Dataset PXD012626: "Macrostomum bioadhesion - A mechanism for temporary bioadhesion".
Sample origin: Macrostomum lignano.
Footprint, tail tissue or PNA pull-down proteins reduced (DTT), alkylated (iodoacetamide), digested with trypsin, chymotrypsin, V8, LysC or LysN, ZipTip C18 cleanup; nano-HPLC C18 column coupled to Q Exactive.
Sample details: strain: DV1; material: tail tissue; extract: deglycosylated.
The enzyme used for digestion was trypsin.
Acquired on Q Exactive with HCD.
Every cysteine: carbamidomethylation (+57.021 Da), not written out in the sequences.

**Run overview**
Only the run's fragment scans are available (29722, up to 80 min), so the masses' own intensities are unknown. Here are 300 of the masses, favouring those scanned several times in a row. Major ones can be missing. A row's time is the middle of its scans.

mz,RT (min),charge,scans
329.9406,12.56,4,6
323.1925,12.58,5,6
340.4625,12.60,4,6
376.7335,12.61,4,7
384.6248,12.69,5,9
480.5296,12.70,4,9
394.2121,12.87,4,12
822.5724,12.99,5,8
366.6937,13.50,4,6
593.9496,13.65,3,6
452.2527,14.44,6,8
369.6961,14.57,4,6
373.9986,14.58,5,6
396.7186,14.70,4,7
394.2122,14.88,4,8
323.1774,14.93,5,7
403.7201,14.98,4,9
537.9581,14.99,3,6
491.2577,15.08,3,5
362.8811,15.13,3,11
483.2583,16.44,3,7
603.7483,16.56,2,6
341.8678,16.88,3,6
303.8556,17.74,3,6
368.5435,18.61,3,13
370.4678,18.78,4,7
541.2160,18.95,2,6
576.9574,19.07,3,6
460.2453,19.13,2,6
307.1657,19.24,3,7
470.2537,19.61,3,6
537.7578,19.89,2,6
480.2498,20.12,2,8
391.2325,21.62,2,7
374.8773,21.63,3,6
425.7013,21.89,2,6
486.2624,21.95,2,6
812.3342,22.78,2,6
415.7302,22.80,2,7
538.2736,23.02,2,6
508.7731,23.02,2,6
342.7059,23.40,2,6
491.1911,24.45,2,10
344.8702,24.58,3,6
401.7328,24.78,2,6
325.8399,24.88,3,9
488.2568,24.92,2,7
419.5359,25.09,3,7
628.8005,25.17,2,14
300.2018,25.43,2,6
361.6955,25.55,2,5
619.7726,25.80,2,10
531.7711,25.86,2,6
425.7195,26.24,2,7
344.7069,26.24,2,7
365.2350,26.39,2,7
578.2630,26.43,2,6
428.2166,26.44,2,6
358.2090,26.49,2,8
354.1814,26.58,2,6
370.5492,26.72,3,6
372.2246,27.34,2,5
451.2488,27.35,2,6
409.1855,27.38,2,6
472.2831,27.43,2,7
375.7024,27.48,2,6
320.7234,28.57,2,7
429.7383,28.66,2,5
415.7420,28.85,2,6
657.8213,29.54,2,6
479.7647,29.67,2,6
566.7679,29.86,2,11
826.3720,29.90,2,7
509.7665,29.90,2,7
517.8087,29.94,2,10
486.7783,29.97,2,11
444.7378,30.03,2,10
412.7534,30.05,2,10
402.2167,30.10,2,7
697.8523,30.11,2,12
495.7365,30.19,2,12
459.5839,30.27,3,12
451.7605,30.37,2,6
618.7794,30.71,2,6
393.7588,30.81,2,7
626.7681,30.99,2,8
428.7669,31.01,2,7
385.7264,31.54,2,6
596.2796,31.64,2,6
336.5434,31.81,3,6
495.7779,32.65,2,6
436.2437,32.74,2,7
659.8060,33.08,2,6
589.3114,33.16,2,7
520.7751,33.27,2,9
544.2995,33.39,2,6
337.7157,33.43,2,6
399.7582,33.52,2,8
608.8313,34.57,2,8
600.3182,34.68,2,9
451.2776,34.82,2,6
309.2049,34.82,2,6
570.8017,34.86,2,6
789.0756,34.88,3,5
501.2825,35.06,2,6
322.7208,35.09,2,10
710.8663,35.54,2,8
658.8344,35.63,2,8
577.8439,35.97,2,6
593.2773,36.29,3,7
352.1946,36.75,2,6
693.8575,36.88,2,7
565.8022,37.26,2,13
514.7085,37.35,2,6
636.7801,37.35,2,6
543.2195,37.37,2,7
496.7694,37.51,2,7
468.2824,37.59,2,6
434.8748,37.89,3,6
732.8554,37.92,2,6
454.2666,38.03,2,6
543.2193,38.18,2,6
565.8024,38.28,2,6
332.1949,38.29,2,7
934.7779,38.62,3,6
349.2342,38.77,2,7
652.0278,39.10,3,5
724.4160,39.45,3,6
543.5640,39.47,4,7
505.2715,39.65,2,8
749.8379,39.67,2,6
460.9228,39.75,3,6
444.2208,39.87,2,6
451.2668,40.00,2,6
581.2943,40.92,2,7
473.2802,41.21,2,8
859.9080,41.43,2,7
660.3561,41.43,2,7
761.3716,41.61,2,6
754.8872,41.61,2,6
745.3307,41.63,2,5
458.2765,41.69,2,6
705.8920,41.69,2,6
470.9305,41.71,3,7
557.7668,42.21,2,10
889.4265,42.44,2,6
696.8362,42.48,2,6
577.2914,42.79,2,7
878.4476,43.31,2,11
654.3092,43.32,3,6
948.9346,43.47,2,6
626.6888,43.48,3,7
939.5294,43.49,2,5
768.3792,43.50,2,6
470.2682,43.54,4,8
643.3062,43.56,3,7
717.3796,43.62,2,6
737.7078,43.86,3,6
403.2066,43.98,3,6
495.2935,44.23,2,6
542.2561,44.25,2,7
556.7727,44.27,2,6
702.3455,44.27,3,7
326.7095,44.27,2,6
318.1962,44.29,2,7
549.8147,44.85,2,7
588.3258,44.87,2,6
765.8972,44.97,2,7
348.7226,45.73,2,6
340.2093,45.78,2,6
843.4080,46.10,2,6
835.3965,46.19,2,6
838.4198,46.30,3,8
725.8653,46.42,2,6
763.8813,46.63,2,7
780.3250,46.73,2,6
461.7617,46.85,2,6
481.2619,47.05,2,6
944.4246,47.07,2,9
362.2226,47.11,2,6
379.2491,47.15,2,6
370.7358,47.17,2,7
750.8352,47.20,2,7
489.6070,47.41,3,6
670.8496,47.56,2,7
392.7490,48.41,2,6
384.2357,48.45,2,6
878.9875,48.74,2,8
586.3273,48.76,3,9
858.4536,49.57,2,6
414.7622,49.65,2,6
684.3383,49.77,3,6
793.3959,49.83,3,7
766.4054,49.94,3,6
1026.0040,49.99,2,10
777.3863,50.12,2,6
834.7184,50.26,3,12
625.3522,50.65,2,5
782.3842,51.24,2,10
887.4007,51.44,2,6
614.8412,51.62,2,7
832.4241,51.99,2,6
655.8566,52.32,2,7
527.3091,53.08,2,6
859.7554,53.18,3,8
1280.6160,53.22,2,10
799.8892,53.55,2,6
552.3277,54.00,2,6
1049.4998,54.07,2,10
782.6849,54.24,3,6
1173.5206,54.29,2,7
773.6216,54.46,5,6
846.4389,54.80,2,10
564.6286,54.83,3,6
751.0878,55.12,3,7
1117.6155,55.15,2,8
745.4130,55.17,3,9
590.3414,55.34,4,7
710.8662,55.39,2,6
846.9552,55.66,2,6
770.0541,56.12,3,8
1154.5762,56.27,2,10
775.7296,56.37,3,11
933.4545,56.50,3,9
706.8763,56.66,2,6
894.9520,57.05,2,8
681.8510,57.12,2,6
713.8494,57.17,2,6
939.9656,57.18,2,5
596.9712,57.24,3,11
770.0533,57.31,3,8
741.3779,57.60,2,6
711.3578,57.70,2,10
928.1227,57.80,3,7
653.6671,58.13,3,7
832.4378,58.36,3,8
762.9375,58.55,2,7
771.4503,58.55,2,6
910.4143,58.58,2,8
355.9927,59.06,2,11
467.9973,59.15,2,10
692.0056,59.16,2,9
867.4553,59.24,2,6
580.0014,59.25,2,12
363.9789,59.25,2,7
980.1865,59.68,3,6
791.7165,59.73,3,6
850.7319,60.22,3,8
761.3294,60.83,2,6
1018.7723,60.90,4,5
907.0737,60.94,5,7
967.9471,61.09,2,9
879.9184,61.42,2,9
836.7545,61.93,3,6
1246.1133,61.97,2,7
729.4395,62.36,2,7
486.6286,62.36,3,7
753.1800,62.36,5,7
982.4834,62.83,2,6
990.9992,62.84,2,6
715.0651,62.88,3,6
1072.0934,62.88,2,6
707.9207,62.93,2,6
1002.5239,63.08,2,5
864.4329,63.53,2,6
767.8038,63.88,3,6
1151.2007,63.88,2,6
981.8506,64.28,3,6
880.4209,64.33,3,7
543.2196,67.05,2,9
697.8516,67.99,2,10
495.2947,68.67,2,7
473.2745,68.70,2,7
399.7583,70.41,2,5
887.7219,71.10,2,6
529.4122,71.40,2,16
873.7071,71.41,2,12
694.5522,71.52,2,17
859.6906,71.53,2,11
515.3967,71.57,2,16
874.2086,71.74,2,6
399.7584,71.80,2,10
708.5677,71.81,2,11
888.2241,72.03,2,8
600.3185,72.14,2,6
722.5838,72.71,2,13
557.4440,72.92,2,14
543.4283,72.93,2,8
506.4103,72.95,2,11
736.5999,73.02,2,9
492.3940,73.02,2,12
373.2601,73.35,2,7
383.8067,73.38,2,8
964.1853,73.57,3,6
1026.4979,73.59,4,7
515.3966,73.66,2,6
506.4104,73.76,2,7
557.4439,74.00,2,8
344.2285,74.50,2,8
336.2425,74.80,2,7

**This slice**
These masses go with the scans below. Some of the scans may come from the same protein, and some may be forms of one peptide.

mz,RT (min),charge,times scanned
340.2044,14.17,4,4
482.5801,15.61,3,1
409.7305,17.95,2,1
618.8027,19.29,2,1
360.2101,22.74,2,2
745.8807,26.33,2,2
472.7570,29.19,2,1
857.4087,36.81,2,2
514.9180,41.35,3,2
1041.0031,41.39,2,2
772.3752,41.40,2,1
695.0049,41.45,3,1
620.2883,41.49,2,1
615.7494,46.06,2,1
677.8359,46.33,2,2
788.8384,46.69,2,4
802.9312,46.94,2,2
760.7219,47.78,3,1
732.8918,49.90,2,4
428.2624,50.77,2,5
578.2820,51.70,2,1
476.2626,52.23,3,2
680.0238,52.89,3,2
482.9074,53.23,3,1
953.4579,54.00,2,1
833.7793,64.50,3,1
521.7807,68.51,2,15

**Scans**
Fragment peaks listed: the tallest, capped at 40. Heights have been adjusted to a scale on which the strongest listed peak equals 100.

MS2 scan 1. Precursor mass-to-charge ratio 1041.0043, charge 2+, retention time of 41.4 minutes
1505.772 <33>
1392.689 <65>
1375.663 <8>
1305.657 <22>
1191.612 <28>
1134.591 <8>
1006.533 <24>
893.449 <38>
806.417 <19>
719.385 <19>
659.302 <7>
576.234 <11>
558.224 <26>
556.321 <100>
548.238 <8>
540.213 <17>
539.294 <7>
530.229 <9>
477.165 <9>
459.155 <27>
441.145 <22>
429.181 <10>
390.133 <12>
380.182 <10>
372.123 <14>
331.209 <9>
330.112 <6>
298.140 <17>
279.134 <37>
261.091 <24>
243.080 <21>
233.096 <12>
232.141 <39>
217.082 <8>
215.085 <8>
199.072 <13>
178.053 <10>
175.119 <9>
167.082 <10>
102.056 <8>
Ion assignments: 175.12 (y_1 +R), 232.14 (y_2 +G), 331.21 (y_3 +V), 556.32 (y_5 +PQ), 719.39 (y_6 +Y), 806.42 (y_7 +S), 893.45 (y_8 +S), 1006.53 (y_9 +L), 1134.59 (y_10 +Q), 1191.61 (y_11 +G), 1305.66 (y_12 +N), 1392.69 (y_13 +S), 1505.77 (y_14 +I), 261.09 (b_2 +EM), 390.13 (b_3 +E), 477.17 (b_4 +S), 576.23 (b_5 +V), 539.29 (y_5-NH3), 1375.66 (y_13-NH3), 243.08 (b_2-H2O), 372.12 (b_3-H2O), 459.16 (b_4-H2O), 558.22 (b_5-H2O), 102.06 (a_1), 233.10 (a_2), 548.24 (a_5), 199.07 (int(ES-H2O)), 217.08 (int(ES))
Hits:
1. EMESVISNGQLSSYPQVGR: 99%
Protein: Cytochrome c oxidase subunit 4 (A0A1I8JKZ7)

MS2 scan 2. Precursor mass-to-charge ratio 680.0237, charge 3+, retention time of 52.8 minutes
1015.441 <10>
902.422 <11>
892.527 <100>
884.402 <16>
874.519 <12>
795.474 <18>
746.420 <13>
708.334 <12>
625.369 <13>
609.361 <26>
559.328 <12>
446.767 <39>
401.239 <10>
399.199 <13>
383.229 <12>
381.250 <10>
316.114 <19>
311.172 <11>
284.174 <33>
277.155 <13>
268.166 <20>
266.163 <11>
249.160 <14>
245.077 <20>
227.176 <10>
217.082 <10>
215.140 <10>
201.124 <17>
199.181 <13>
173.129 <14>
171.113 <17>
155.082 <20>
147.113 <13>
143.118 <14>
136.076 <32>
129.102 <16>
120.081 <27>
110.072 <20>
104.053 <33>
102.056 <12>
Ion assignments: 147.11 (y_1 +K), 284.17 (y_2 +H), 399.20 (y_3 +D), 625.37 (y_5 +LL), 795.47 (y_7 +GL), 892.53 (y_8 +P), 446.77 (y_8 2+), 171.11 (b_2 +LG), 129.10 (y_1-H2O), 266.16 (y_2-H2O), 874.52 (y_8-H2O), 311.17 (b_4-H2O), 884.40 (b_9-H2O), 1015.44 (b_10-H2O), 143.12 (a_2), 155.08 (int(PG)), 173.13 (int(TV-CO)), 199.18 (int(LL-CO)), 201.12 (int(TV)), 217.08 (int(DT)), 227.18 (int(LL)), 245.08 (int(ED)), 268.17 (int(IPG)), 381.25 (int(IPGL)), 609.36 (int(PGLLLD)), 102.06 (immonium E), 104.05 (immonium M), 110.07 (immonium H)
Hits:
1. LGGTVEDTEMIPGLLLDHK: 90%
Protein: T-complex protein 1 subunit delta (A0A1I8G011)

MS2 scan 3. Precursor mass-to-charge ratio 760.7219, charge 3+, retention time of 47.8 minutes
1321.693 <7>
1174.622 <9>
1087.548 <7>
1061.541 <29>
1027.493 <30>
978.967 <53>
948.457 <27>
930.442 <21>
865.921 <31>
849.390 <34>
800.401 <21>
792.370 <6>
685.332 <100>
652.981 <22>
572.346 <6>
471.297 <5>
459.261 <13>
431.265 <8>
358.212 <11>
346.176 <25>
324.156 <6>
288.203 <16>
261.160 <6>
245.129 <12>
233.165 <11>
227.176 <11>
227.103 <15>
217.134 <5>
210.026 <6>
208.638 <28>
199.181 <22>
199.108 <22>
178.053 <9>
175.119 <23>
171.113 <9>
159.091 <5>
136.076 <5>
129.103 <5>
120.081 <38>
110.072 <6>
Ion assignments: 175.12 (y_1 +R), 1087.55 (y_9), 800.40 (y_14 2+), 865.92 (y_15 2+ +M), 930.44 (y_16 2+ +E), 978.97 (y_17 2+ +P), 652.98 (y_17 3+), 1027.49 (y_18 2+ +P), 685.33 (y_18 3+), 227.18 (b_2 +LL), 199.18 (a_2), 324.16 (int(PPE))
Hits:
1. LLPPEMGGQNRPMEELLAER: 90%
Protein: CRAL-TRIO domain-containing protein (A0A1I8HCA4)

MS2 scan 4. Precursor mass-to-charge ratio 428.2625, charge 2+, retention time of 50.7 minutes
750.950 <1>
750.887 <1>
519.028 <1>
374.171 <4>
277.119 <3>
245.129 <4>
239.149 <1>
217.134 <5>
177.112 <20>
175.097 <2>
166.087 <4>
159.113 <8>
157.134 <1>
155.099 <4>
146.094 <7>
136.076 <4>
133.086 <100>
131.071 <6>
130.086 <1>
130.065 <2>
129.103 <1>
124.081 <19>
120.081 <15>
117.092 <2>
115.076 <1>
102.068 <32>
Ion assignments: -
Hits: unknown

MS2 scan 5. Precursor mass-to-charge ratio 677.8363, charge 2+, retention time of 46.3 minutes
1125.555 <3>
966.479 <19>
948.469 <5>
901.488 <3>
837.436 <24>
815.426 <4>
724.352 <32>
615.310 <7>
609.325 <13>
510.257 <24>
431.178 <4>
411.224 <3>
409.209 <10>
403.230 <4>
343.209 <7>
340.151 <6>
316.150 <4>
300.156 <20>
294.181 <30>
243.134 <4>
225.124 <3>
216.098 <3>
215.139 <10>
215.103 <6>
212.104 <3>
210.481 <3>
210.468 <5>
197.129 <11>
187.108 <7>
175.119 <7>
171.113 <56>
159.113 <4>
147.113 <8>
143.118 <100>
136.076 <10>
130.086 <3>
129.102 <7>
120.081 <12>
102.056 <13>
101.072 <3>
Ion assignments: 175.12 (y_1 +R), 403.23 (y_3 +LD), 615.31 (y_5 +PD), 815.43 (y_7 +TV), 1125.56 (y_9 +YF), 212.10 (b_2-H2O), 101.07 (a_1), 120.08 (immonium F), 136.08 (immonium Y)
Hits:
1. QTYFTVPDLDR: 90%
Protein: G-protein coupled receptors family 3 profile domain-containing protein (BOX15_Mlig025303g3, A0A267DD36)

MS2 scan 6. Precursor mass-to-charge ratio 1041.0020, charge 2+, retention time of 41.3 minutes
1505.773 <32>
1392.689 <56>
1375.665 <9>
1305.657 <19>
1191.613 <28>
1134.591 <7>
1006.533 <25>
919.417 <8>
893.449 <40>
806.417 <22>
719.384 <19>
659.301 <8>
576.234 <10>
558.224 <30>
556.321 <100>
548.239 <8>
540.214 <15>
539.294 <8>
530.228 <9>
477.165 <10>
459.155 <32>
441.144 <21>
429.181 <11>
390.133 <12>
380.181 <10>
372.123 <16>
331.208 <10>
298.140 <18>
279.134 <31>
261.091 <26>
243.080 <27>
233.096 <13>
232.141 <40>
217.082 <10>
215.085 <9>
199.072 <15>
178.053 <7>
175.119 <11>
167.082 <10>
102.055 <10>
The same precursor as scan 1 and at about the same time. The peaks in common include scan 1's y_7, y_8, y_9, y_10, y_11, y_12, y_13 and y_14.
Ion assignments: 175.12 (y_1 +R), 232.14 (y_2 +G), 331.21 (y_3 +V), 556.32 (y_5 +PQ), 719.38 (y_6 +Y), 806.42 (y_7 +S), 893.45 (y_8 +S), 1006.53 (y_9 +L), 1134.59 (y_10 +Q), 1191.61 (y_11 +G), 1305.66 (y_12 +N), 1392.69 (y_13 +S), 1505.77 (y_14 +I), 261.09 (b_2 +EM), 390.13 (b_3 +E), 477.17 (b_4 +S), 576.23 (b_5 +V), 539.29 (y_5-NH3), 1375.67 (y_13-NH3), 243.08 (b_2-H2O), 372.12 (b_3-H2O), 459.16 (b_4-H2O), 558.22 (b_5-H2O), 102.06 (a_1), 233.10 (a_2), 548.24 (a_5), 199.07 (int(ES-H2O)), 217.08 (int(ES))
Hits:
1. EMESVISNGQLSSYPQVGR: 99%
Protein: Cytochrome c oxidase subunit 4 (A0A1I8JKZ7)

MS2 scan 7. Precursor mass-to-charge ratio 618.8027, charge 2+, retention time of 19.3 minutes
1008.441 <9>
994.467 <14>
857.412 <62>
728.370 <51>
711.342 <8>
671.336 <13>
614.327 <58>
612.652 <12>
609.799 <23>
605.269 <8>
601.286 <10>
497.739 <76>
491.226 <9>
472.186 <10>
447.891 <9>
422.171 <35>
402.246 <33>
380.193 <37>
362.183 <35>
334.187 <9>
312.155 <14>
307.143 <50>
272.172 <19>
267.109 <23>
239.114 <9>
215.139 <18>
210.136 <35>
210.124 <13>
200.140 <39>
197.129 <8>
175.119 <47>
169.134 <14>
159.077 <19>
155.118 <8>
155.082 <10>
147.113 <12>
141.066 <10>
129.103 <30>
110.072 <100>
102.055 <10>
Ion assignments: 175.12 (y_1 +R), 402.25 (y_3 +QV), 614.33 (y_5 +PD), 728.37 (y_6 +N), 857.41 (y_7 +E), 994.47 (y_8 +H), 497.74 (y_8 2+), 380.19 (b_3 +ELH), 711.34 (y_6-NH3), 362.18 (b_3-H2O), 491.23 (b_4-H2O), 605.27 (b_5-H2O), 102.06 (a_1), 215.14 (a_2), 609.80 (precursor-H2O 2+), 239.11 (int(HE-CO)), 267.11 (int(HE)), 110.07 (immonium H)
Hits:
1. ELHENPDQVR: 99%
Protein: CRAL-TRIO domain-containing protein (A0A1I8HCA4)

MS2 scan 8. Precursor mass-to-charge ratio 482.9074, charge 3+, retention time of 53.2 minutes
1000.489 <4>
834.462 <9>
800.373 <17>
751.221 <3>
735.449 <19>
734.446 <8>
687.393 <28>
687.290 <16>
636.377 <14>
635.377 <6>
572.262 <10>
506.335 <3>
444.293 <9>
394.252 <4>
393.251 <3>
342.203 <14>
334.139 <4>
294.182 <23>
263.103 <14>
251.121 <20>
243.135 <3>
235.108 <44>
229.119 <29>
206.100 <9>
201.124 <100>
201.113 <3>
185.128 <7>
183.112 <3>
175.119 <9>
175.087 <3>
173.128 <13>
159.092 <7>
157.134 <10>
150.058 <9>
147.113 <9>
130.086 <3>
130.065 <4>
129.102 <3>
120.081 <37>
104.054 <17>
Ion assignments: 175.12 (y_1 +R), 572.26 (y_4 +EMH), 687.29 (y_5 +D), 800.37 (y_6 +I), 1000.49 (y_8 +SI), 263.10 (b_2 +DF), 334.14 (b_3 +A), 235.11 (a_2), 342.20 (int(IID)), 104.05 (immonium M), 120.08 (immonium F)
Hits:
1. DFALSIIDEMHR: 99%
Protein: Inorganic pyrophosphatase (BOX15_Mlig002535g2, A0A267FMK8)

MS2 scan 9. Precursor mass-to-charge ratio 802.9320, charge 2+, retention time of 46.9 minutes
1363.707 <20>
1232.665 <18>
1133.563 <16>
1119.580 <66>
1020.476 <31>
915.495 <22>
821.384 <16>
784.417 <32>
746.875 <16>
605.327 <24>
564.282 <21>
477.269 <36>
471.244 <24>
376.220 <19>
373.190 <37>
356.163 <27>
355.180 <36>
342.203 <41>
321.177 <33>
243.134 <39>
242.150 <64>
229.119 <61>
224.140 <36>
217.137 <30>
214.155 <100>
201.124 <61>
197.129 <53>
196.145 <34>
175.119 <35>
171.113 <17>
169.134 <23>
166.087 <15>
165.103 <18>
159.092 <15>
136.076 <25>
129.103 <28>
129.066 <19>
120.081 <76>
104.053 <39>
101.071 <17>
Ion assignments: 321.18 (y_3 +SSK), 477.27 (y_5 +GV), 605.33 (y_6 +Q), 915.50 (y_9 +NPV), 1119.58 (y_11 +GF), 1232.67 (y_12 +I), 1363.71 (y_13 +M), 242.15 (b_2 +QI), 373.19 (b_3 +M), 129.10 (y_1-H2O), 784.42 (y_8-NH3), 224.14 (b_2-H2O), 355.18 (b_3-H2O), 356.16 (b_3-NH3), 101.07 (a_1), 214.16 (a_2), 169.13 (int(PV-CO)), 171.11 (int(IG)), 197.13 (int(PV)), 104.05 (immonium M), 120.08 (immonium F)
Hits:
1. QIMIGFNPVQGVSSK: 99%
Protein: Cytochrome c oxidase subunit 4 (A0A1I8JKZ7)
Likely interfering peptide: DLLELAQEQGMTQK/2 at m/z 802.41, with 229.12 (b_2), 342.20 (b_3), 376.22 (y_3), 471.24 (b_4), 564.28 (y_5), 821.38 (y_7), 1020.48 (y_9), 1133.56 (y_10)

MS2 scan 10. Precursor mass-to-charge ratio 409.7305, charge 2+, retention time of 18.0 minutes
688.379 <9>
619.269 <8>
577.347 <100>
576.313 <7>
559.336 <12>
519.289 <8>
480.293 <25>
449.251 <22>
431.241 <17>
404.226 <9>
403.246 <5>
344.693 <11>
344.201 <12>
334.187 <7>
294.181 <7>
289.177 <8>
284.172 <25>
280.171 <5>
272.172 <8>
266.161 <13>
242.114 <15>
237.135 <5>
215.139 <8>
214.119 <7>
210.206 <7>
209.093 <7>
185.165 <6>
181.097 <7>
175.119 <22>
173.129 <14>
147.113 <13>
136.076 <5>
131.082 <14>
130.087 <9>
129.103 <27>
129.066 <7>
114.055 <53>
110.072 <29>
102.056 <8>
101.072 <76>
Ion assignments: 147.11 (y_1 +K), 284.17 (y_2 +H), 480.29 (y_4 +PV), 577.35 (y_5 +P), 289.18 (y_5 2+), 114.06 (b_1 +[Acetyl]-A), 242.11 (b_2 +Q), 129.10 (y_1-H2O), 130.09 (y_1-NH3), 266.16 (y_2-H2O), 688.38 (y_6-NH3), 344.69 (y_6-NH3 2+), 214.12 (a_2), 237.14 (int(VH)), 294.18 (int(PPV)), 334.19 (int(PVH)), 431.24 (int(PPVH)), 101.07 (immonium Q), 110.07 (immonium H)
Hits:
1. [Acetyl]-AQPPVHK: 99%
Protein: small monomeric GTPase (BOX15_Mlig000760g7, A0A267DLS4)

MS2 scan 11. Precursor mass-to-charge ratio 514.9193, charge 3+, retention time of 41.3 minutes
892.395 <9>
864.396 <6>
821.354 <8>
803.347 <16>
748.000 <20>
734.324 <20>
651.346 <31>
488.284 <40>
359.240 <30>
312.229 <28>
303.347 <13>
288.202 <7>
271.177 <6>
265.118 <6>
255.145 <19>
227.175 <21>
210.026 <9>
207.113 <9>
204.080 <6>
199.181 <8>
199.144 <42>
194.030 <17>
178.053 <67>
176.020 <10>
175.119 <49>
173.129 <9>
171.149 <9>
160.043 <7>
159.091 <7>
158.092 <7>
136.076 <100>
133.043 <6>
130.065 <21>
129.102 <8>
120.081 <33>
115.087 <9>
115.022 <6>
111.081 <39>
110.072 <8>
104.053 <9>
Ion assignments: 175.12 (y_1 +R), 288.20 (y_2 +L), 359.24 (y_3 +A), 488.28 (y_4 +E), 651.35 (y_5 +Y), 734.32 (b_5), 821.35 (b_6 +S), 892.40 (b_7 +A), 158.09 (y_1-NH3), 271.18 (y_2-NH3), 803.35 (b_6-H2O), 864.40 (a_7), 120.08 (immonium F), 136.08 (immonium Y), 159.09 (immonium W)
Hits:
1. FREWDSAYEALR: 95%
Protein: Cytochrome c oxidase subunit 4 (A0A1I8JKZ7)

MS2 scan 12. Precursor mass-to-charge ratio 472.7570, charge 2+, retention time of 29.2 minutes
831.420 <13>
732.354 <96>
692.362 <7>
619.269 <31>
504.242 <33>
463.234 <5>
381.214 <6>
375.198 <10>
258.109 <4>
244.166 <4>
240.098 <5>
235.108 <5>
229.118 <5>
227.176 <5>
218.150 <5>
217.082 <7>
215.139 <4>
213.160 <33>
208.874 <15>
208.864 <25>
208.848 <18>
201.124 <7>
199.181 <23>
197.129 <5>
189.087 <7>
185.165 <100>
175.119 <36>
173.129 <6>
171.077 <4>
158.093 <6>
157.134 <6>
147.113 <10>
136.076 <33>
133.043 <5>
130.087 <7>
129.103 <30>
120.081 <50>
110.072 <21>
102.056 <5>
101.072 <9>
Ion assignments: 175.12 (y_1 +R), 375.20 (y_3 +AE), 504.24 (y_4 +E), 619.27 (y_5 +D), 732.35 (y_6 +L), 831.42 (y_7 +V), 213.16 (b_2 +LV), 158.09 (y_1-NH3), 185.17 (a_2), 201.12 (int(LD-CO)), 229.12 (int(LD)), 102.06 (immonium E)
Hits:
1. LVLDEAER: 99%
Protein: T-complex protein 1 subunit delta (A0A1I8G011)

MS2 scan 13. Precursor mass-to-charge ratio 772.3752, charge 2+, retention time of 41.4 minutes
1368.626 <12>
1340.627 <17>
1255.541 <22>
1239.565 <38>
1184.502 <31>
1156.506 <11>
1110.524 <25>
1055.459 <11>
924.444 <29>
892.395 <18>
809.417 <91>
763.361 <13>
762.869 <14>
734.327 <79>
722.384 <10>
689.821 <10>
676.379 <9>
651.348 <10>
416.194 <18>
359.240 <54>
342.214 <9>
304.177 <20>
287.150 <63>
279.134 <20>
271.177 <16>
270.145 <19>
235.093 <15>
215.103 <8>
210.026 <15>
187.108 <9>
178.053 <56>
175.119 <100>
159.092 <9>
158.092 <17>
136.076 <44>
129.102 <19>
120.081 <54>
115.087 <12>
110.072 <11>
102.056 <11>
Ion assignments: 175.12 (y_1 +R), 359.24 (y_3 +AL), 651.35 (y_5 +YE), 722.38 (y_6 +A), 809.42 (y_7 +S), 924.44 (y_8 +D), 1110.52 (y_9 +W), 1239.57 (y_10 +E), 304.18 (b_2 +FR), 734.33 (b_5 +EWD), 892.40 (b_7 +SA), 1055.46 (b_8 +Y), 1184.50 (b_9 +E), 1255.54 (b_10 +A), 1368.63 (b_11 +L), 158.09 (y_1-NH3), 271.18 (y_2-NH3), 342.21 (y_3-NH3), 689.82 (y_11-NH3 2+), 287.15 (b_2-NH3), 416.19 (b_3-NH3), 1156.51 (a_9), 1340.63 (a_11), 762.87 (precursor-H2O 2+), 763.36 (precursor-NH3 2+), 102.06 (immonium E), 120.08 (immonium F), 136.08 (immonium Y), 159.09 (immonium W)
Hits:
1. FREWDSAYEALR via the M+1 peak: 99%
Protein: Cytochrome c oxidase subunit 4 (A0A1I8JKZ7)

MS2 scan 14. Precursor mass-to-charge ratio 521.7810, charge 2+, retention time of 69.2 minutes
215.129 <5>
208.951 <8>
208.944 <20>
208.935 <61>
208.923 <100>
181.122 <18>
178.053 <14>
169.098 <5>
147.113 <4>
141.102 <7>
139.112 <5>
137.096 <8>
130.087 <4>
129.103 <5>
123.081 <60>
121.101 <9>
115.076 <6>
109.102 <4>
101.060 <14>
Ion assignments: -
Hits: unidentified

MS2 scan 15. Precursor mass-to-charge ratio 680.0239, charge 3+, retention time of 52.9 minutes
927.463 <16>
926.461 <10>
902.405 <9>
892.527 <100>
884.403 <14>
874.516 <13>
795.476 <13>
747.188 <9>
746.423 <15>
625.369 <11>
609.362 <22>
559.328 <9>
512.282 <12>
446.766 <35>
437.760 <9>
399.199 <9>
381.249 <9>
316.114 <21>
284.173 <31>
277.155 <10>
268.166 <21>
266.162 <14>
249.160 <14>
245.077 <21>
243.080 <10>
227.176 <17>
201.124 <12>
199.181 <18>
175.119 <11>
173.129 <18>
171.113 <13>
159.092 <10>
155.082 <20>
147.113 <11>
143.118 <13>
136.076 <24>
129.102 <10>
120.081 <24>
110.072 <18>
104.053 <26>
The same precursor as scan 2 and at about the same time. Shared peaks include that scan's b_2, y_1, y_2, y_3, y_5, y_7, y_8 and y_8 2+.
Ion assignments: 147.11 (y_1 +K), 284.17 (y_2 +H), 399.20 (y_3 +D), 512.28 (y_4 +L), 625.37 (y_5 +L), 795.48 (y_7 +GL), 892.53 (y_8 +P), 446.77 (y_8 2+), 171.11 (b_2 +LG), 902.41 (b_9), 129.10 (y_1-H2O), 266.16 (y_2-H2O), 874.52 (y_8-H2O), 437.76 (y_8-H2O 2+), 884.40 (b_9-H2O), 143.12 (a_2), 155.08 (int(PG)), 173.13 (int(TV-CO)), 199.18 (int(LL-CO)), 201.12 (int(TV)), 227.18 (int(LL)), 245.08 (int(ED)), 268.17 (int(IPG)), 381.25 (int(IPGL)), 609.36 (int(PGLLLD)), 104.05 (immonium M), 110.07 (immonium H)
Hits:
1. LGGTVEDTEMIPGLLLDHK: 99%
Protein: T-complex protein 1 subunit delta (A0A1I8G011)

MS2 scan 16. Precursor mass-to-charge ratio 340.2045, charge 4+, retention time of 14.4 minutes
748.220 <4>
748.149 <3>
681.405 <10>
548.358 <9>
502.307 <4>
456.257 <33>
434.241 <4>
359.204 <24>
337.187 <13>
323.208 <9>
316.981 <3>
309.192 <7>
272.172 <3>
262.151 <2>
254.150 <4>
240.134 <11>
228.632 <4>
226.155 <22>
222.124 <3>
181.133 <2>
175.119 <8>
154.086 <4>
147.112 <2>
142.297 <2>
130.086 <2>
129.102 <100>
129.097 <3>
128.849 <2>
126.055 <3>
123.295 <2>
Ion assignments: 175.12 (y_1 +R), 262.15 (y_2 +S), 359.20 (y_3 +P), 456.26 (y_4 +P), 228.63 (y_4 2+), 681.41 (y_6 +PK), 502.31 (y_9 2+ +PPK), 240.13 (b_2-H2O), 337.19 (b_3-H2O), 434.24 (b_4-H2O), 323.21 (int(KPP)), 548.36 (int(PPKPK))
Hits:
1. EKPPPKPKPPSR: 99%
Protein: Protein VAC14 homolog (A0A1I8GKW2)

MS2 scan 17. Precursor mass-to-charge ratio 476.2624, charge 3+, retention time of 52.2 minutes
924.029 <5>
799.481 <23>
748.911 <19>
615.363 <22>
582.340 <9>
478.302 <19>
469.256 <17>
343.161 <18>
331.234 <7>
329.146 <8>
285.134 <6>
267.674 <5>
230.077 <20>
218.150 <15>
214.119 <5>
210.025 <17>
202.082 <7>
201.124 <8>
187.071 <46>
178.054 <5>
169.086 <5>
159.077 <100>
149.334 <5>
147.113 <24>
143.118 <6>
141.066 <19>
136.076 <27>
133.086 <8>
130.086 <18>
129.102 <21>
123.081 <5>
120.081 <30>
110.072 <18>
Ion assignments: 147.11 (y_1 +K), 218.15 (y_2 +A), 331.23 (y_3 +L), 478.30 (y_4 +F), 615.36 (y_5 +H), 799.48 (y_7 +AL), 187.07 (b_2 +DA), 129.10 (y_1-H2O), 130.09 (y_1-NH3), 201.12 (y_2-NH3), 159.08 (a_2), 202.08 (int(ND-CO)), 214.12 (int(VN)), 230.08 (int(ND)), 285.13 (int(HF)), 329.15 (int(VND)), 343.16 (int(NDL)), 469.26 (int(ALHF)), 110.07 (immonium H), 120.08 (immonium F)
Hits:
1. DAVNDLALHFLAK: 99%
Protein: T-complex protein 1 subunit delta (A0A1I8G011)

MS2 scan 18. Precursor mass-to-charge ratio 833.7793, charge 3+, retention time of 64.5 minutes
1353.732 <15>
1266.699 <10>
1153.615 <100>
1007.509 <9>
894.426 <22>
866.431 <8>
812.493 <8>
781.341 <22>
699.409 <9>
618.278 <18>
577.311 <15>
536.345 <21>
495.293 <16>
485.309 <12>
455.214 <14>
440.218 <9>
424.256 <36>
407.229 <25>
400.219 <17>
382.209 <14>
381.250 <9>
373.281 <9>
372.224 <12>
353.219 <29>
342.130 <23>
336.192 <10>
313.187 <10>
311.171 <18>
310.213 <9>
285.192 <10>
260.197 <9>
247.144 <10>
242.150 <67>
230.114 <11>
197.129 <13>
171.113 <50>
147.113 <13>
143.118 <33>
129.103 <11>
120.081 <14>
Ion assignments: 147.11 (y_1 +K), 129.10 (y_1-H2O)
Hits:
1. GSVIQVKPLGILAMIDEGETDWK: 50%
2. LVPANSTSAAPPAFVTRGAGGTRDGK via the M+1 peak: 15%
3. none of these: 35%
Protein: Inorganic pyrophosphatase (BOX15_Mlig002535g2, A0A267FMK8), if the peptide is right

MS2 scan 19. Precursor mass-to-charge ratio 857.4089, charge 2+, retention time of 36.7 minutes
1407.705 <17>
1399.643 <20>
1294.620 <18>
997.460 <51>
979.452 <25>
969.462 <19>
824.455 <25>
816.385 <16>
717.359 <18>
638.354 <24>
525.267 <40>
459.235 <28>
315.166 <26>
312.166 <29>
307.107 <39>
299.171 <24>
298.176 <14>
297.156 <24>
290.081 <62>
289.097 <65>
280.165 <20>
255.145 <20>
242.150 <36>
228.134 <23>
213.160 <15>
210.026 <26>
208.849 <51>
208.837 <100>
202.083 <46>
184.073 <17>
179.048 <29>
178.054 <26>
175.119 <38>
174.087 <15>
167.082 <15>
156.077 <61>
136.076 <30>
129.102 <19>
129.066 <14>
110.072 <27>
Ion assignments: 525.27 (y_5), 638.35 (y_6 +I), 824.46 (y_8 +SV), 1399.64 (y_13), 202.08 (b_2 +NS), 315.17 (b_3 +I), 129.10 (y_1-H2O), 1294.62 (y_12-H2O), 184.07 (b_2-H2O), 297.16 (b_3-H2O), 174.09 (a_2), 136.08 (immonium Y)
Hits:
1. NSISCDNVSVIGSAYK: 90%
Protein: Inorganic pyrophosphatase (BOX15_Mlig002535g2, A0A267FMK8)

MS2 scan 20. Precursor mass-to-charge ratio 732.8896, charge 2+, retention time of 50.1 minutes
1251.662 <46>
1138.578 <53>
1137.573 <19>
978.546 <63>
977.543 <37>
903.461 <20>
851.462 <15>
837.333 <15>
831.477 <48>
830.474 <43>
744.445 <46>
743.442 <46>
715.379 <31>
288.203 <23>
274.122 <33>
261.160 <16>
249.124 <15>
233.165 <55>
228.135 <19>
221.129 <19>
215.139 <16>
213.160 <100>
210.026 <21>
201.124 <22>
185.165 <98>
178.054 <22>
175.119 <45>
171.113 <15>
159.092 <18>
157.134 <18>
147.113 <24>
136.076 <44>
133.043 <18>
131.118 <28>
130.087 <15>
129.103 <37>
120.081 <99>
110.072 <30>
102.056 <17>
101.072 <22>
Ion assignments: -
Hits: unidentified

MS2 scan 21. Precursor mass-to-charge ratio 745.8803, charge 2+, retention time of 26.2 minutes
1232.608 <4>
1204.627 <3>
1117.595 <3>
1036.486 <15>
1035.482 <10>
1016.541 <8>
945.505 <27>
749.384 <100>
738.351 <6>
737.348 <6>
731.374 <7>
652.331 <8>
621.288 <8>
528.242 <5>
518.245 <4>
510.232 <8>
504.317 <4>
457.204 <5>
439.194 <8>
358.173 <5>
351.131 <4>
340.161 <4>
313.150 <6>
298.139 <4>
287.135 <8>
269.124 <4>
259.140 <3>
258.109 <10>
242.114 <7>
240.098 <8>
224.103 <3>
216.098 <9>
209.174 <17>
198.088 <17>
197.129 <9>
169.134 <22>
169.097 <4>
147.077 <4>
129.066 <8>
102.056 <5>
Ion assignments: 652.33 (y_6), 749.38 (y_7 +P), 945.51 (y_9 +PV), 1016.54 (y_10 +A), 1117.60 (y_11 +T), 1204.63 (y_12 +S), 216.10 (b_3 +GSA), 287.14 (b_4 +A), 731.37 (y_7-H2O), 198.09 (b_3-H2O), 269.12 (b_4-H2O), 457.20 (b_6-H2O), 528.24 (b_7-H2O), 259.14 (a_4), 169.10 (int(AP)), 169.13 (int(PV-CO)), 197.13 (int(PV))
Hits:
1. GSAASTAPVPPGYTSK: 90%
Protein: Cytochrome c oxidase subunit 4 (A0A1I8JKZ7)

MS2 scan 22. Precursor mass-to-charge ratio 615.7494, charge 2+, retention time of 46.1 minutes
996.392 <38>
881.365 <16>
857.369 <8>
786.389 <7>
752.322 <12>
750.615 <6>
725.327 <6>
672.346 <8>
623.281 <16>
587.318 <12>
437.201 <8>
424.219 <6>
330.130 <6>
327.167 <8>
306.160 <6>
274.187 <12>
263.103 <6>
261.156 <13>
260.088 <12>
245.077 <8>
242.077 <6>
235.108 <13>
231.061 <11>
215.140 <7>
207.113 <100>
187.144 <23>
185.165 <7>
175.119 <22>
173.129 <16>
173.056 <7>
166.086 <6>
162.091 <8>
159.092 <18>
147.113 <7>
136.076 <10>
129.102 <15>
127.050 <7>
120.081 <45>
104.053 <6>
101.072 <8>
Ion assignments: 175.12 (y_1 +R), 306.16 (y_2 +M), 437.20 (y_3 +M), 623.28 (y_4 +W), 752.32 (y_5 +E), 881.37 (y_6 +E), 996.39 (y_7 +D), 235.11 (b_2 +SF), 207.11 (a_2), 245.08 (int(DE)), 263.10 (int(FD)), 104.05 (immonium M), 120.08 (immonium F), 159.09 (immonium W)
Hits:
1. SFDEEWMMR: 99%
Protein: Cytochrome c oxidase subunit 4 (A0A1I8JKZ7)

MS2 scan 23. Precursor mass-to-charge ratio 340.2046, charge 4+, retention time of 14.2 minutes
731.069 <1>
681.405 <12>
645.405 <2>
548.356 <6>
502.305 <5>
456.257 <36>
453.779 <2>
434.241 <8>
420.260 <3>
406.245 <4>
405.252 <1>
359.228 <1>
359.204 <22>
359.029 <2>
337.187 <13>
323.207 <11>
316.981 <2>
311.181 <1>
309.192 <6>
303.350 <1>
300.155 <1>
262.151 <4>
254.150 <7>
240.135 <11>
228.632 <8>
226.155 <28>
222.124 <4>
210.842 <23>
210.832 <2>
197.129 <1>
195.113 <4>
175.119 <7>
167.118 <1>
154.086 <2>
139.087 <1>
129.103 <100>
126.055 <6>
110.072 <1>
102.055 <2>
Same precursor as scan 16 and at about the same time. Recurring here: that scan's y_1, y_2, y_3, y_4, y_4 2+, y_6 and y_9 2+.
Ion assignments: 175.12 (y_1 +R), 262.15 (y_2 +S), 359.20 (y_3 +P), 456.26 (y_4 +P), 228.63 (y_4 2+), 681.41 (y_6 +PK), 405.25 (y_7 2+ +K), 453.78 (y_8 2+ +P), 502.31 (y_9 2+ +P), 240.14 (b_2-H2O), 337.19 (b_3-H2O), 434.24 (b_4-H2O), 102.06 (a_1), 323.21 (int(KPP)), 420.26 (int(KPPP)), 548.36 (int(PPKPK)), 645.41 (int(PPPKPK))
Hits:
1. EKPPPKPKPPSR: 99%
Protein: Protein VAC14 homolog (A0A1I8GKW2)

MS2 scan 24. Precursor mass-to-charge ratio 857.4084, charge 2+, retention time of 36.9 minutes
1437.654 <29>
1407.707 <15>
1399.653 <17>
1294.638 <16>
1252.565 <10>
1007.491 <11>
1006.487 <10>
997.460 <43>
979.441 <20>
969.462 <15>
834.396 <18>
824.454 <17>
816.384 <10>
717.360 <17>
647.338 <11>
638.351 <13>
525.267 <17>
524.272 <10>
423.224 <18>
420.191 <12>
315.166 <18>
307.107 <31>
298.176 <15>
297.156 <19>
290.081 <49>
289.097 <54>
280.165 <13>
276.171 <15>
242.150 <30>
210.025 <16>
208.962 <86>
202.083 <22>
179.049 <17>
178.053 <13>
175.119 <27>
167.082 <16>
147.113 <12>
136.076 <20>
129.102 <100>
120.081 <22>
Same precursor as scan 19 and at about the same time. The peaks in common include scan 19's b_2, b_3, y_5, y_6, y_8 and y_13.
Ion assignments: 147.11 (y_1 +K), 525.27 (y_5), 638.35 (y_6 +I), 824.45 (y_8 +SV), 1399.65 (y_13), 202.08 (b_2 +NS), 315.17 (b_3 +I), 129.10 (y_1-H2O), 297.16 (b_3-H2O), 136.08 (immonium Y)
Hits:
1. NSISCDNVSVIGSAYK: 90%
Protein: Inorganic pyrophosphatase (BOX15_Mlig002535g2, A0A267FMK8)

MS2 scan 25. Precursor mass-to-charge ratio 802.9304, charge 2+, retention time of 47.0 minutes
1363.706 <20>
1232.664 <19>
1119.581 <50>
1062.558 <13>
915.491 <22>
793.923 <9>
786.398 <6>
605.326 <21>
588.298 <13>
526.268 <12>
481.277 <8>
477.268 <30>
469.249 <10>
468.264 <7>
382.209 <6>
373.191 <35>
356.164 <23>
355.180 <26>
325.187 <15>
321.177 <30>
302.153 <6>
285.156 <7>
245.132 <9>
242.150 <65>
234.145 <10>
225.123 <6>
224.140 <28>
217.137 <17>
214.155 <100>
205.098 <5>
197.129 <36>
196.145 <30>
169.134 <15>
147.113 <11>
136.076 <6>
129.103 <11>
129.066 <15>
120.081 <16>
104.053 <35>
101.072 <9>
The same precursor as scan 9 and at about the same time. Recurring here: scan 9's b_3, y_3, y_5, y_6, y_9, y_11, y_12 and y_13.
Ion assignments: 147.11 (y_1 +K), 234.15 (y_2 +S), 321.18 (y_3 +S), 477.27 (y_5 +GV), 605.33 (y_6 +Q), 915.49 (y_9 +NPV), 1062.56 (y_10 +F), 1119.58 (y_11 +G), 1232.66 (y_12 +I), 1363.71 (y_13 +M), 242.15 (b_2 +QI), 373.19 (b_3 +M), 129.10 (y_1-H2O), 588.30 (y_6-NH3), 224.14 (b_2-H2O), 225.12 (b_2-NH3), 355.18 (b_3-H2O), 356.16 (b_3-NH3), 468.26 (b_4-H2O), 469.25 (b_4-NH3), 526.27 (b_5-NH3), 786.40 (b_7-H2O), 101.07 (a_1), 214.16 (a_2), 793.92 (precursor-H2O 2+), 169.13 (int(PV-CO)), 197.13 (int(PV)), 205.10 (int(GF)), 217.14 (int(IM-CO)), 245.13 (int(IM)), 285.16 (int(VQG)), 302.15 (int(MIG)), 325.19 (int(PVQ)), 382.21 (int(PVQG)), 481.28 (int(PVQGV)), 104.05 (immonium M), 120.08 (immonium F)
Hits:
1. QIMIGFNPVQGVSSK: 99%
Protein: Cytochrome c oxidase subunit 4 (A0A1I8JKZ7)

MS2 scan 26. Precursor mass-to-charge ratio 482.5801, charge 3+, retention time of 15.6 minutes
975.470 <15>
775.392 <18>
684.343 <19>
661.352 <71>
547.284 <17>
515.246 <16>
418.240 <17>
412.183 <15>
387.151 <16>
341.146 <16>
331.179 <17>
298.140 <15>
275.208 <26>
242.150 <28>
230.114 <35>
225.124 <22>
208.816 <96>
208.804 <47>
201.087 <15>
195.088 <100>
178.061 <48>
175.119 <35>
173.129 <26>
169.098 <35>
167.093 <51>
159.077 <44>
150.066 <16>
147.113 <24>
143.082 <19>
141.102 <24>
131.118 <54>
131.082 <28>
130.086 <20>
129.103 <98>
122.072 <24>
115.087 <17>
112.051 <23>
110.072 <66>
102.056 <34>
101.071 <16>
Ion assignments: 147.11 (y_1 +K), 275.21 (y_2 +K), 661.35 (y_6), 331.18 (y_6 2+), 775.39 (y_7 +N), 975.47 (y_9 +AE), 242.15 (b_2 +LQ), 129.10 (y_1-H2O), 130.09 (y_1-NH3), 515.25 (y_10-NH3 2+), 225.12 (b_2-NH3), 101.07 (immonium Q), 102.06 (immonium E)
Hits:
1. LQSAAAENPSSDKK: 90%
Protein: small monomeric GTPase (BOX15_Mlig000760g7, A0A267DLS4)

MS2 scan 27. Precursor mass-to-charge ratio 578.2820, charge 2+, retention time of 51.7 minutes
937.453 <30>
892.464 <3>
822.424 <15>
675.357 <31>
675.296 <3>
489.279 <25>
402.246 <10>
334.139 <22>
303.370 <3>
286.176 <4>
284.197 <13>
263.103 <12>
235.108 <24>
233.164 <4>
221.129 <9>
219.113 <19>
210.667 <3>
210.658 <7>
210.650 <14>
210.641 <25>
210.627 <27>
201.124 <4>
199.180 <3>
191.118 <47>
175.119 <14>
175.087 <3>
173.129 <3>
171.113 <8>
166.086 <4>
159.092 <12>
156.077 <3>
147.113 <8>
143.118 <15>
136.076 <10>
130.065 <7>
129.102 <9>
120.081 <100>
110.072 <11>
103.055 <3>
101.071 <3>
Ion assignments: 175.12 (y_1 +R), 402.25 (y_4 +GVA), 489.28 (y_5 +S), 675.36 (y_6 +W), 822.42 (y_7 +F), 937.45 (y_8 +D), 219.11 (b_2 +AF), 334.14 (b_3 +D), 191.12 (a_2), 143.12 (int(VA-CO)), 171.11 (int(VA)), 235.11 (int(FD-CO)), 263.10 (int(FD)), 120.08 (immonium F), 159.09 (immonium W)
Hits:
1. AFDFWSGVAR: 99%
Protein: WSC domain-containing protein (A0A1I8IRT6)

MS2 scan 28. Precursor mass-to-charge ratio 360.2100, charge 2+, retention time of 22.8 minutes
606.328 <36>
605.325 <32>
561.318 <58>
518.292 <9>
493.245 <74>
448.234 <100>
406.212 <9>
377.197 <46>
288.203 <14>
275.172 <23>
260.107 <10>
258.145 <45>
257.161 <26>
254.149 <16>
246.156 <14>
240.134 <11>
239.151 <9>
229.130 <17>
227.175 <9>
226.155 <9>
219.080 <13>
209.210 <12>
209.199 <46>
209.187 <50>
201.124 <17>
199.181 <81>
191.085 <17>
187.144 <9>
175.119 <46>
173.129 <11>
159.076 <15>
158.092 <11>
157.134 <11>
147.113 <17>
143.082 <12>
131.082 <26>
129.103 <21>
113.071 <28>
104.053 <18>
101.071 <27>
Ion assignments: 147.11 (y_1 +K), 275.17 (y_3 +AG), 406.21 (y_4 +M), 493.25 (y_5 +S), 606.33 (y_6 +L), 227.18 (b_2 +LL), 129.10 (y_1-H2O), 257.16 (y_3-H2O), 258.15 (y_3-NH3), 199.18 (a_2), 260.11 (int(MAG)), 104.05 (immonium M)
Hits:
1. LLSMAGK: 90%
Protein: ABC transporter domain-containing protein (A0A1I8ICX8)

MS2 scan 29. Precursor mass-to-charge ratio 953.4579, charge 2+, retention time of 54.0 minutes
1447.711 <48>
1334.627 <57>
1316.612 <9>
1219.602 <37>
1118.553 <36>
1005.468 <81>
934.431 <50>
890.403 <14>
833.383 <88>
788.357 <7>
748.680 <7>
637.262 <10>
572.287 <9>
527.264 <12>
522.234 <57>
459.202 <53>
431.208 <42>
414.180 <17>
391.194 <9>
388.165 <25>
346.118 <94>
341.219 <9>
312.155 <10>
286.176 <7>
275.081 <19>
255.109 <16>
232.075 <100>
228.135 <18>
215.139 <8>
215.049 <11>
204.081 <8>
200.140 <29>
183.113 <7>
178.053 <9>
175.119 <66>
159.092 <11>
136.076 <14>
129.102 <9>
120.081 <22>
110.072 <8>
Ion assignments: 175.12 (y_1 +R), 391.19 (y_3 +TD), 522.23 (y_4 +M), 637.26 (y_5 +D), 833.38 (y_7 +PV), 934.43 (y_8 +T), 1005.47 (y_9 +A), 1118.55 (y_10 +L), 1219.60 (y_11 +T), 1334.63 (y_12 +D), 1447.71 (y_13 +L), 232.08 (b_2 +AC), 346.12 (b_3 +N), 459.20 (b_4 +I), 572.29 (b_5 +L), 788.36 (b_7 +DT), 1316.61 (y_12-H2O), 204.08 (a_2), 431.21 (a_4), 200.14 (int(NI-CO)), 215.14 (int(TL)), 228.14 (int(NI)), 275.08 (int(CN)), 286.18 (int(TLA)), 312.16 (int(PVD)), 341.22 (int(NIL)), 388.17 (int(CNI))
Hits:
1. ACNILDTLATPVDMTDR: 99%
Protein: T-complex protein 1 subunit delta (A0A1I8G011)

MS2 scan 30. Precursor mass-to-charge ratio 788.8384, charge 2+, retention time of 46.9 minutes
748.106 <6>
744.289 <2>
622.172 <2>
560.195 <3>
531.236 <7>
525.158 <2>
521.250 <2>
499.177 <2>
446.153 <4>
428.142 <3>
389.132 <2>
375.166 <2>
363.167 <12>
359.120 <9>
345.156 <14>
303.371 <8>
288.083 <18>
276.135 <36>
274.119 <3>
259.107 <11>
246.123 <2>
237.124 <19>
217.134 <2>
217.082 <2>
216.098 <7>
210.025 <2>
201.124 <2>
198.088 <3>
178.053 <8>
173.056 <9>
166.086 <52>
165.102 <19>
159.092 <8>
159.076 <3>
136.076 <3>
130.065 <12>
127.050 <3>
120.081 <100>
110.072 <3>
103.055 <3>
Ion assignments: -
Hits: not identified

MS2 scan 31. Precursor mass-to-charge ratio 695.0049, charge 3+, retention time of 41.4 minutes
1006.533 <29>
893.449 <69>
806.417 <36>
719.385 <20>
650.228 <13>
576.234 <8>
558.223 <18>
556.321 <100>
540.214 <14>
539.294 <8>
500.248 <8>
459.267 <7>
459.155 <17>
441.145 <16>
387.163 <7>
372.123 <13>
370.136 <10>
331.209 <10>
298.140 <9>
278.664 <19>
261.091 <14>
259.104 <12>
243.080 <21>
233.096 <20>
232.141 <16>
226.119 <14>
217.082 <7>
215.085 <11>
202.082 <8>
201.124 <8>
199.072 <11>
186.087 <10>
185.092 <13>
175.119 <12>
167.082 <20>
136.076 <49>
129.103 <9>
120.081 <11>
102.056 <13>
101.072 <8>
Ion assignments: 175.12 (y_1 +R), 232.14 (y_2 +G), 331.21 (y_3 +V), 459.27 (y_4 +Q), 556.32 (y_5 +P), 278.66 (y_5 2+), 719.39 (y_6 +Y), 806.42 (y_7 +S), 893.45 (y_8 +S), 1006.53 (y_9 +L), 261.09 (b_2 +EM), 576.23 (b_5 +ESV), 539.29 (y_5-NH3), 243.08 (b_2-H2O), 372.12 (b_3-H2O), 459.16 (b_4-H2O), 558.22 (b_5-H2O), 102.06 (a_1), 233.10 (a_2), 186.09 (int(GQ)), 199.07 (int(ES-H2O)), 201.12 (int(IS)), 202.08 (int(SN)), 217.08 (int(ES)), 226.12 (int(PQ)), 259.10 (int(SNG)), 387.16 (int(SNGQ)), 101.07 (immonium Q), 136.08 (immonium Y)
Hits:
1. EMESVISNGQLSSYPQVGR via the M+2 peak: 65%
2. EMESVISN[Deamidated]GQLSSYPQVGR via the M+1 peak: 30%
Protein: Cytochrome c oxidase subunit 4 (A0A1I8JKZ7)

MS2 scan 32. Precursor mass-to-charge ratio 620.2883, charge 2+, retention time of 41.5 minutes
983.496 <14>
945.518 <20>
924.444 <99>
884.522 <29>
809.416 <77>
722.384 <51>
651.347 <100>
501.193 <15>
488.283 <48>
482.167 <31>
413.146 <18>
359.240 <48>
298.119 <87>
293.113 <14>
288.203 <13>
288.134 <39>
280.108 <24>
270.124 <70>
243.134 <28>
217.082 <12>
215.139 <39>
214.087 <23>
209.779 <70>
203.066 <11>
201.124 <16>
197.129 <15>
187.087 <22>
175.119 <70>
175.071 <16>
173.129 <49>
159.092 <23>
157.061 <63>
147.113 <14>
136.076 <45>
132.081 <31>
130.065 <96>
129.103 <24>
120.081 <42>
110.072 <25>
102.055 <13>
Against scan 11, this peptide measures about 303.17 Da lighter. Shared peaks include that scan's y_1, y_2, y_3, y_4 and y_5.
Ion assignments: 175.12 (y_1 +R), 288.20 (y_2 +L), 359.24 (y_3 +A), 488.28 (y_4 +E), 651.35 (y_5 +Y), 722.38 (y_6 +A), 809.42 (y_7 +S), 924.44 (y_8 +D), 298.12 (b_2-H2O), 413.15 (b_3-H2O), 102.06 (a_1), 288.13 (a_2), 175.07 (int(DS-CO)), 203.07 (int(DS)), 293.11 (int(YE)), 136.08 (immonium Y), 159.09 (immonium W)
Hits:
1. EWDSAYEALR: 99%
Protein: Cytochrome c oxidase subunit 4 (A0A1I8JKZ7)

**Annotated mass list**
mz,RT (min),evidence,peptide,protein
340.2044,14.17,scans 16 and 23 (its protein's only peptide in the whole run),EKPPPKPKPPSR,Protein VAC14 homolog (A0A1I8GKW2) (rests on one peptide)
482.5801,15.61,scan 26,LQSAAAENPSSDKK,small monomeric GTPase (A0A267DLS4)
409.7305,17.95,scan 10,[Acetyl]-AQPPVHK,small monomeric GTPase (A0A267DLS4)
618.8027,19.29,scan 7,ELHENPDQVR,CRAL-TRIO domain-containing protein (A0A1I8HCA4)
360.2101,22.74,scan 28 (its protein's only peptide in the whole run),LLSMAGK,ABC transporter domain-containing protein (A0A1I8ICX8) (rests on one peptide)
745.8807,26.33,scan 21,GSAASTAPVPPGYTSK,Cytochrome c oxidase subunit 4 (A0A1I8JKZ7)
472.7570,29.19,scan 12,LVLDEAER,T-complex protein 1 subunit delta (A0A1I8G011)
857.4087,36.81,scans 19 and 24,NSISCDNVSVIGSAYK,Inorganic pyrophosphatase (A0A267FMK8)
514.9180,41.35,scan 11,FREWDSAYEALR,Cytochrome c oxidase subunit 4 (A0A1I8JKZ7)
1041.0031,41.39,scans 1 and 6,EMESVISNGQLSSYPQVGR,Cytochrome c oxidase subunit 4 (A0A1I8JKZ7)
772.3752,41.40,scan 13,FREWDSAYEALR via the M+1 peak,Cytochrome c oxidase subunit 4 (A0A1I8JKZ7)
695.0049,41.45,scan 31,EMESVISNGQLSSYPQVGR via the M+2 peak (uncertain),Cytochrome c oxidase subunit 4 (A0A1I8JKZ7)
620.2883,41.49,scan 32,EWDSAYEALR,Cytochrome c oxidase subunit 4 (A0A1I8JKZ7)
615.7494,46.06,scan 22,SFDEEWMMR,Cytochrome c oxidase subunit 4 (A0A1I8JKZ7)
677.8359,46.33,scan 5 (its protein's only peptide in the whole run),QTYFTVPDLDR,G-protein coupled receptors family 3 profile domain-containing protein (A0A267DD36) (rests on one peptide)
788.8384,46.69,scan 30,unknown,-
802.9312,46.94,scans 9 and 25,QIMIGFNPVQGVSSK,Cytochrome c oxidase subunit 4 (A0A1I8JKZ7)
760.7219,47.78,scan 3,LLPPEMGGQNRPMEELLAER,CRAL-TRIO domain-containing protein (A0A1I8HCA4)
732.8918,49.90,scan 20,unknown,-
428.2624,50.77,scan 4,"probably an ethoxylated polymer, one of a series 44.026 Da apart in neutral mass",-
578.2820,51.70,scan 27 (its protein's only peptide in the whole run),AFDFWSGVAR,WSC domain-containing protein (A0A1I8IRT6) (rests on one peptide)
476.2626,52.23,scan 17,DAVNDLALHFLAK,T-complex protein 1 subunit delta (A0A1I8G011)
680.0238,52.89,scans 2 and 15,LGGTVEDTEMIPGLLLDHK,T-complex protein 1 subunit delta (A0A1I8G011)
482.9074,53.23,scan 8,DFALSIIDEMHR,Inorganic pyrophosphatase (A0A267FMK8)
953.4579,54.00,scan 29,ACNILDTLATPVDMTDR,T-complex protein 1 subunit delta (A0A1I8G011)
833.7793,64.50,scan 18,GSVIQVKPLGILAMIDEGETDWK (uncertain),"Inorganic pyrophosphatase (A0A267FMK8), if the peptide is right"
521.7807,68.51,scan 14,unknown,-

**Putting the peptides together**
- Scans 1, 6, 9, 11, 13, 21, 22, 25, 31 and 32: 6 peptides of Cytochrome c oxidase subunit 4 (A0A1I8JKZ7). These scans cover residues 27-61, 88-99, 168-176 and 181-195 of its 220 residues.
- Scans 2, 12, 15, 17 and 29: 4 peptides of T-complex protein 1 subunit delta (A0A1I8G011). These scans cover residues 139-155, 207-225, 302-314 and 390-397 of its 535 residues.
- Scans 3 and 7: 2 peptides of CRAL-TRIO domain-containing protein (A0A1I8HCA4). These scans cover residues 26-35 and 256-275 of its 373 residues.
- Scans 8, 19 and 24: 2 peptides of Inorganic pyrophosphatase (BOX15_Mlig002535g2, A0A267FMK8). These scans cover residues 215-226 and 239-254 of its 289 residues. Scan 18 may belong here too.
- Scans 10 and 26: 2 peptides of small monomeric GTPase (BOX15_Mlig000760g7, A0A267DLS4). These scans cover residues 25-31 and 195-208 of its 217 residues.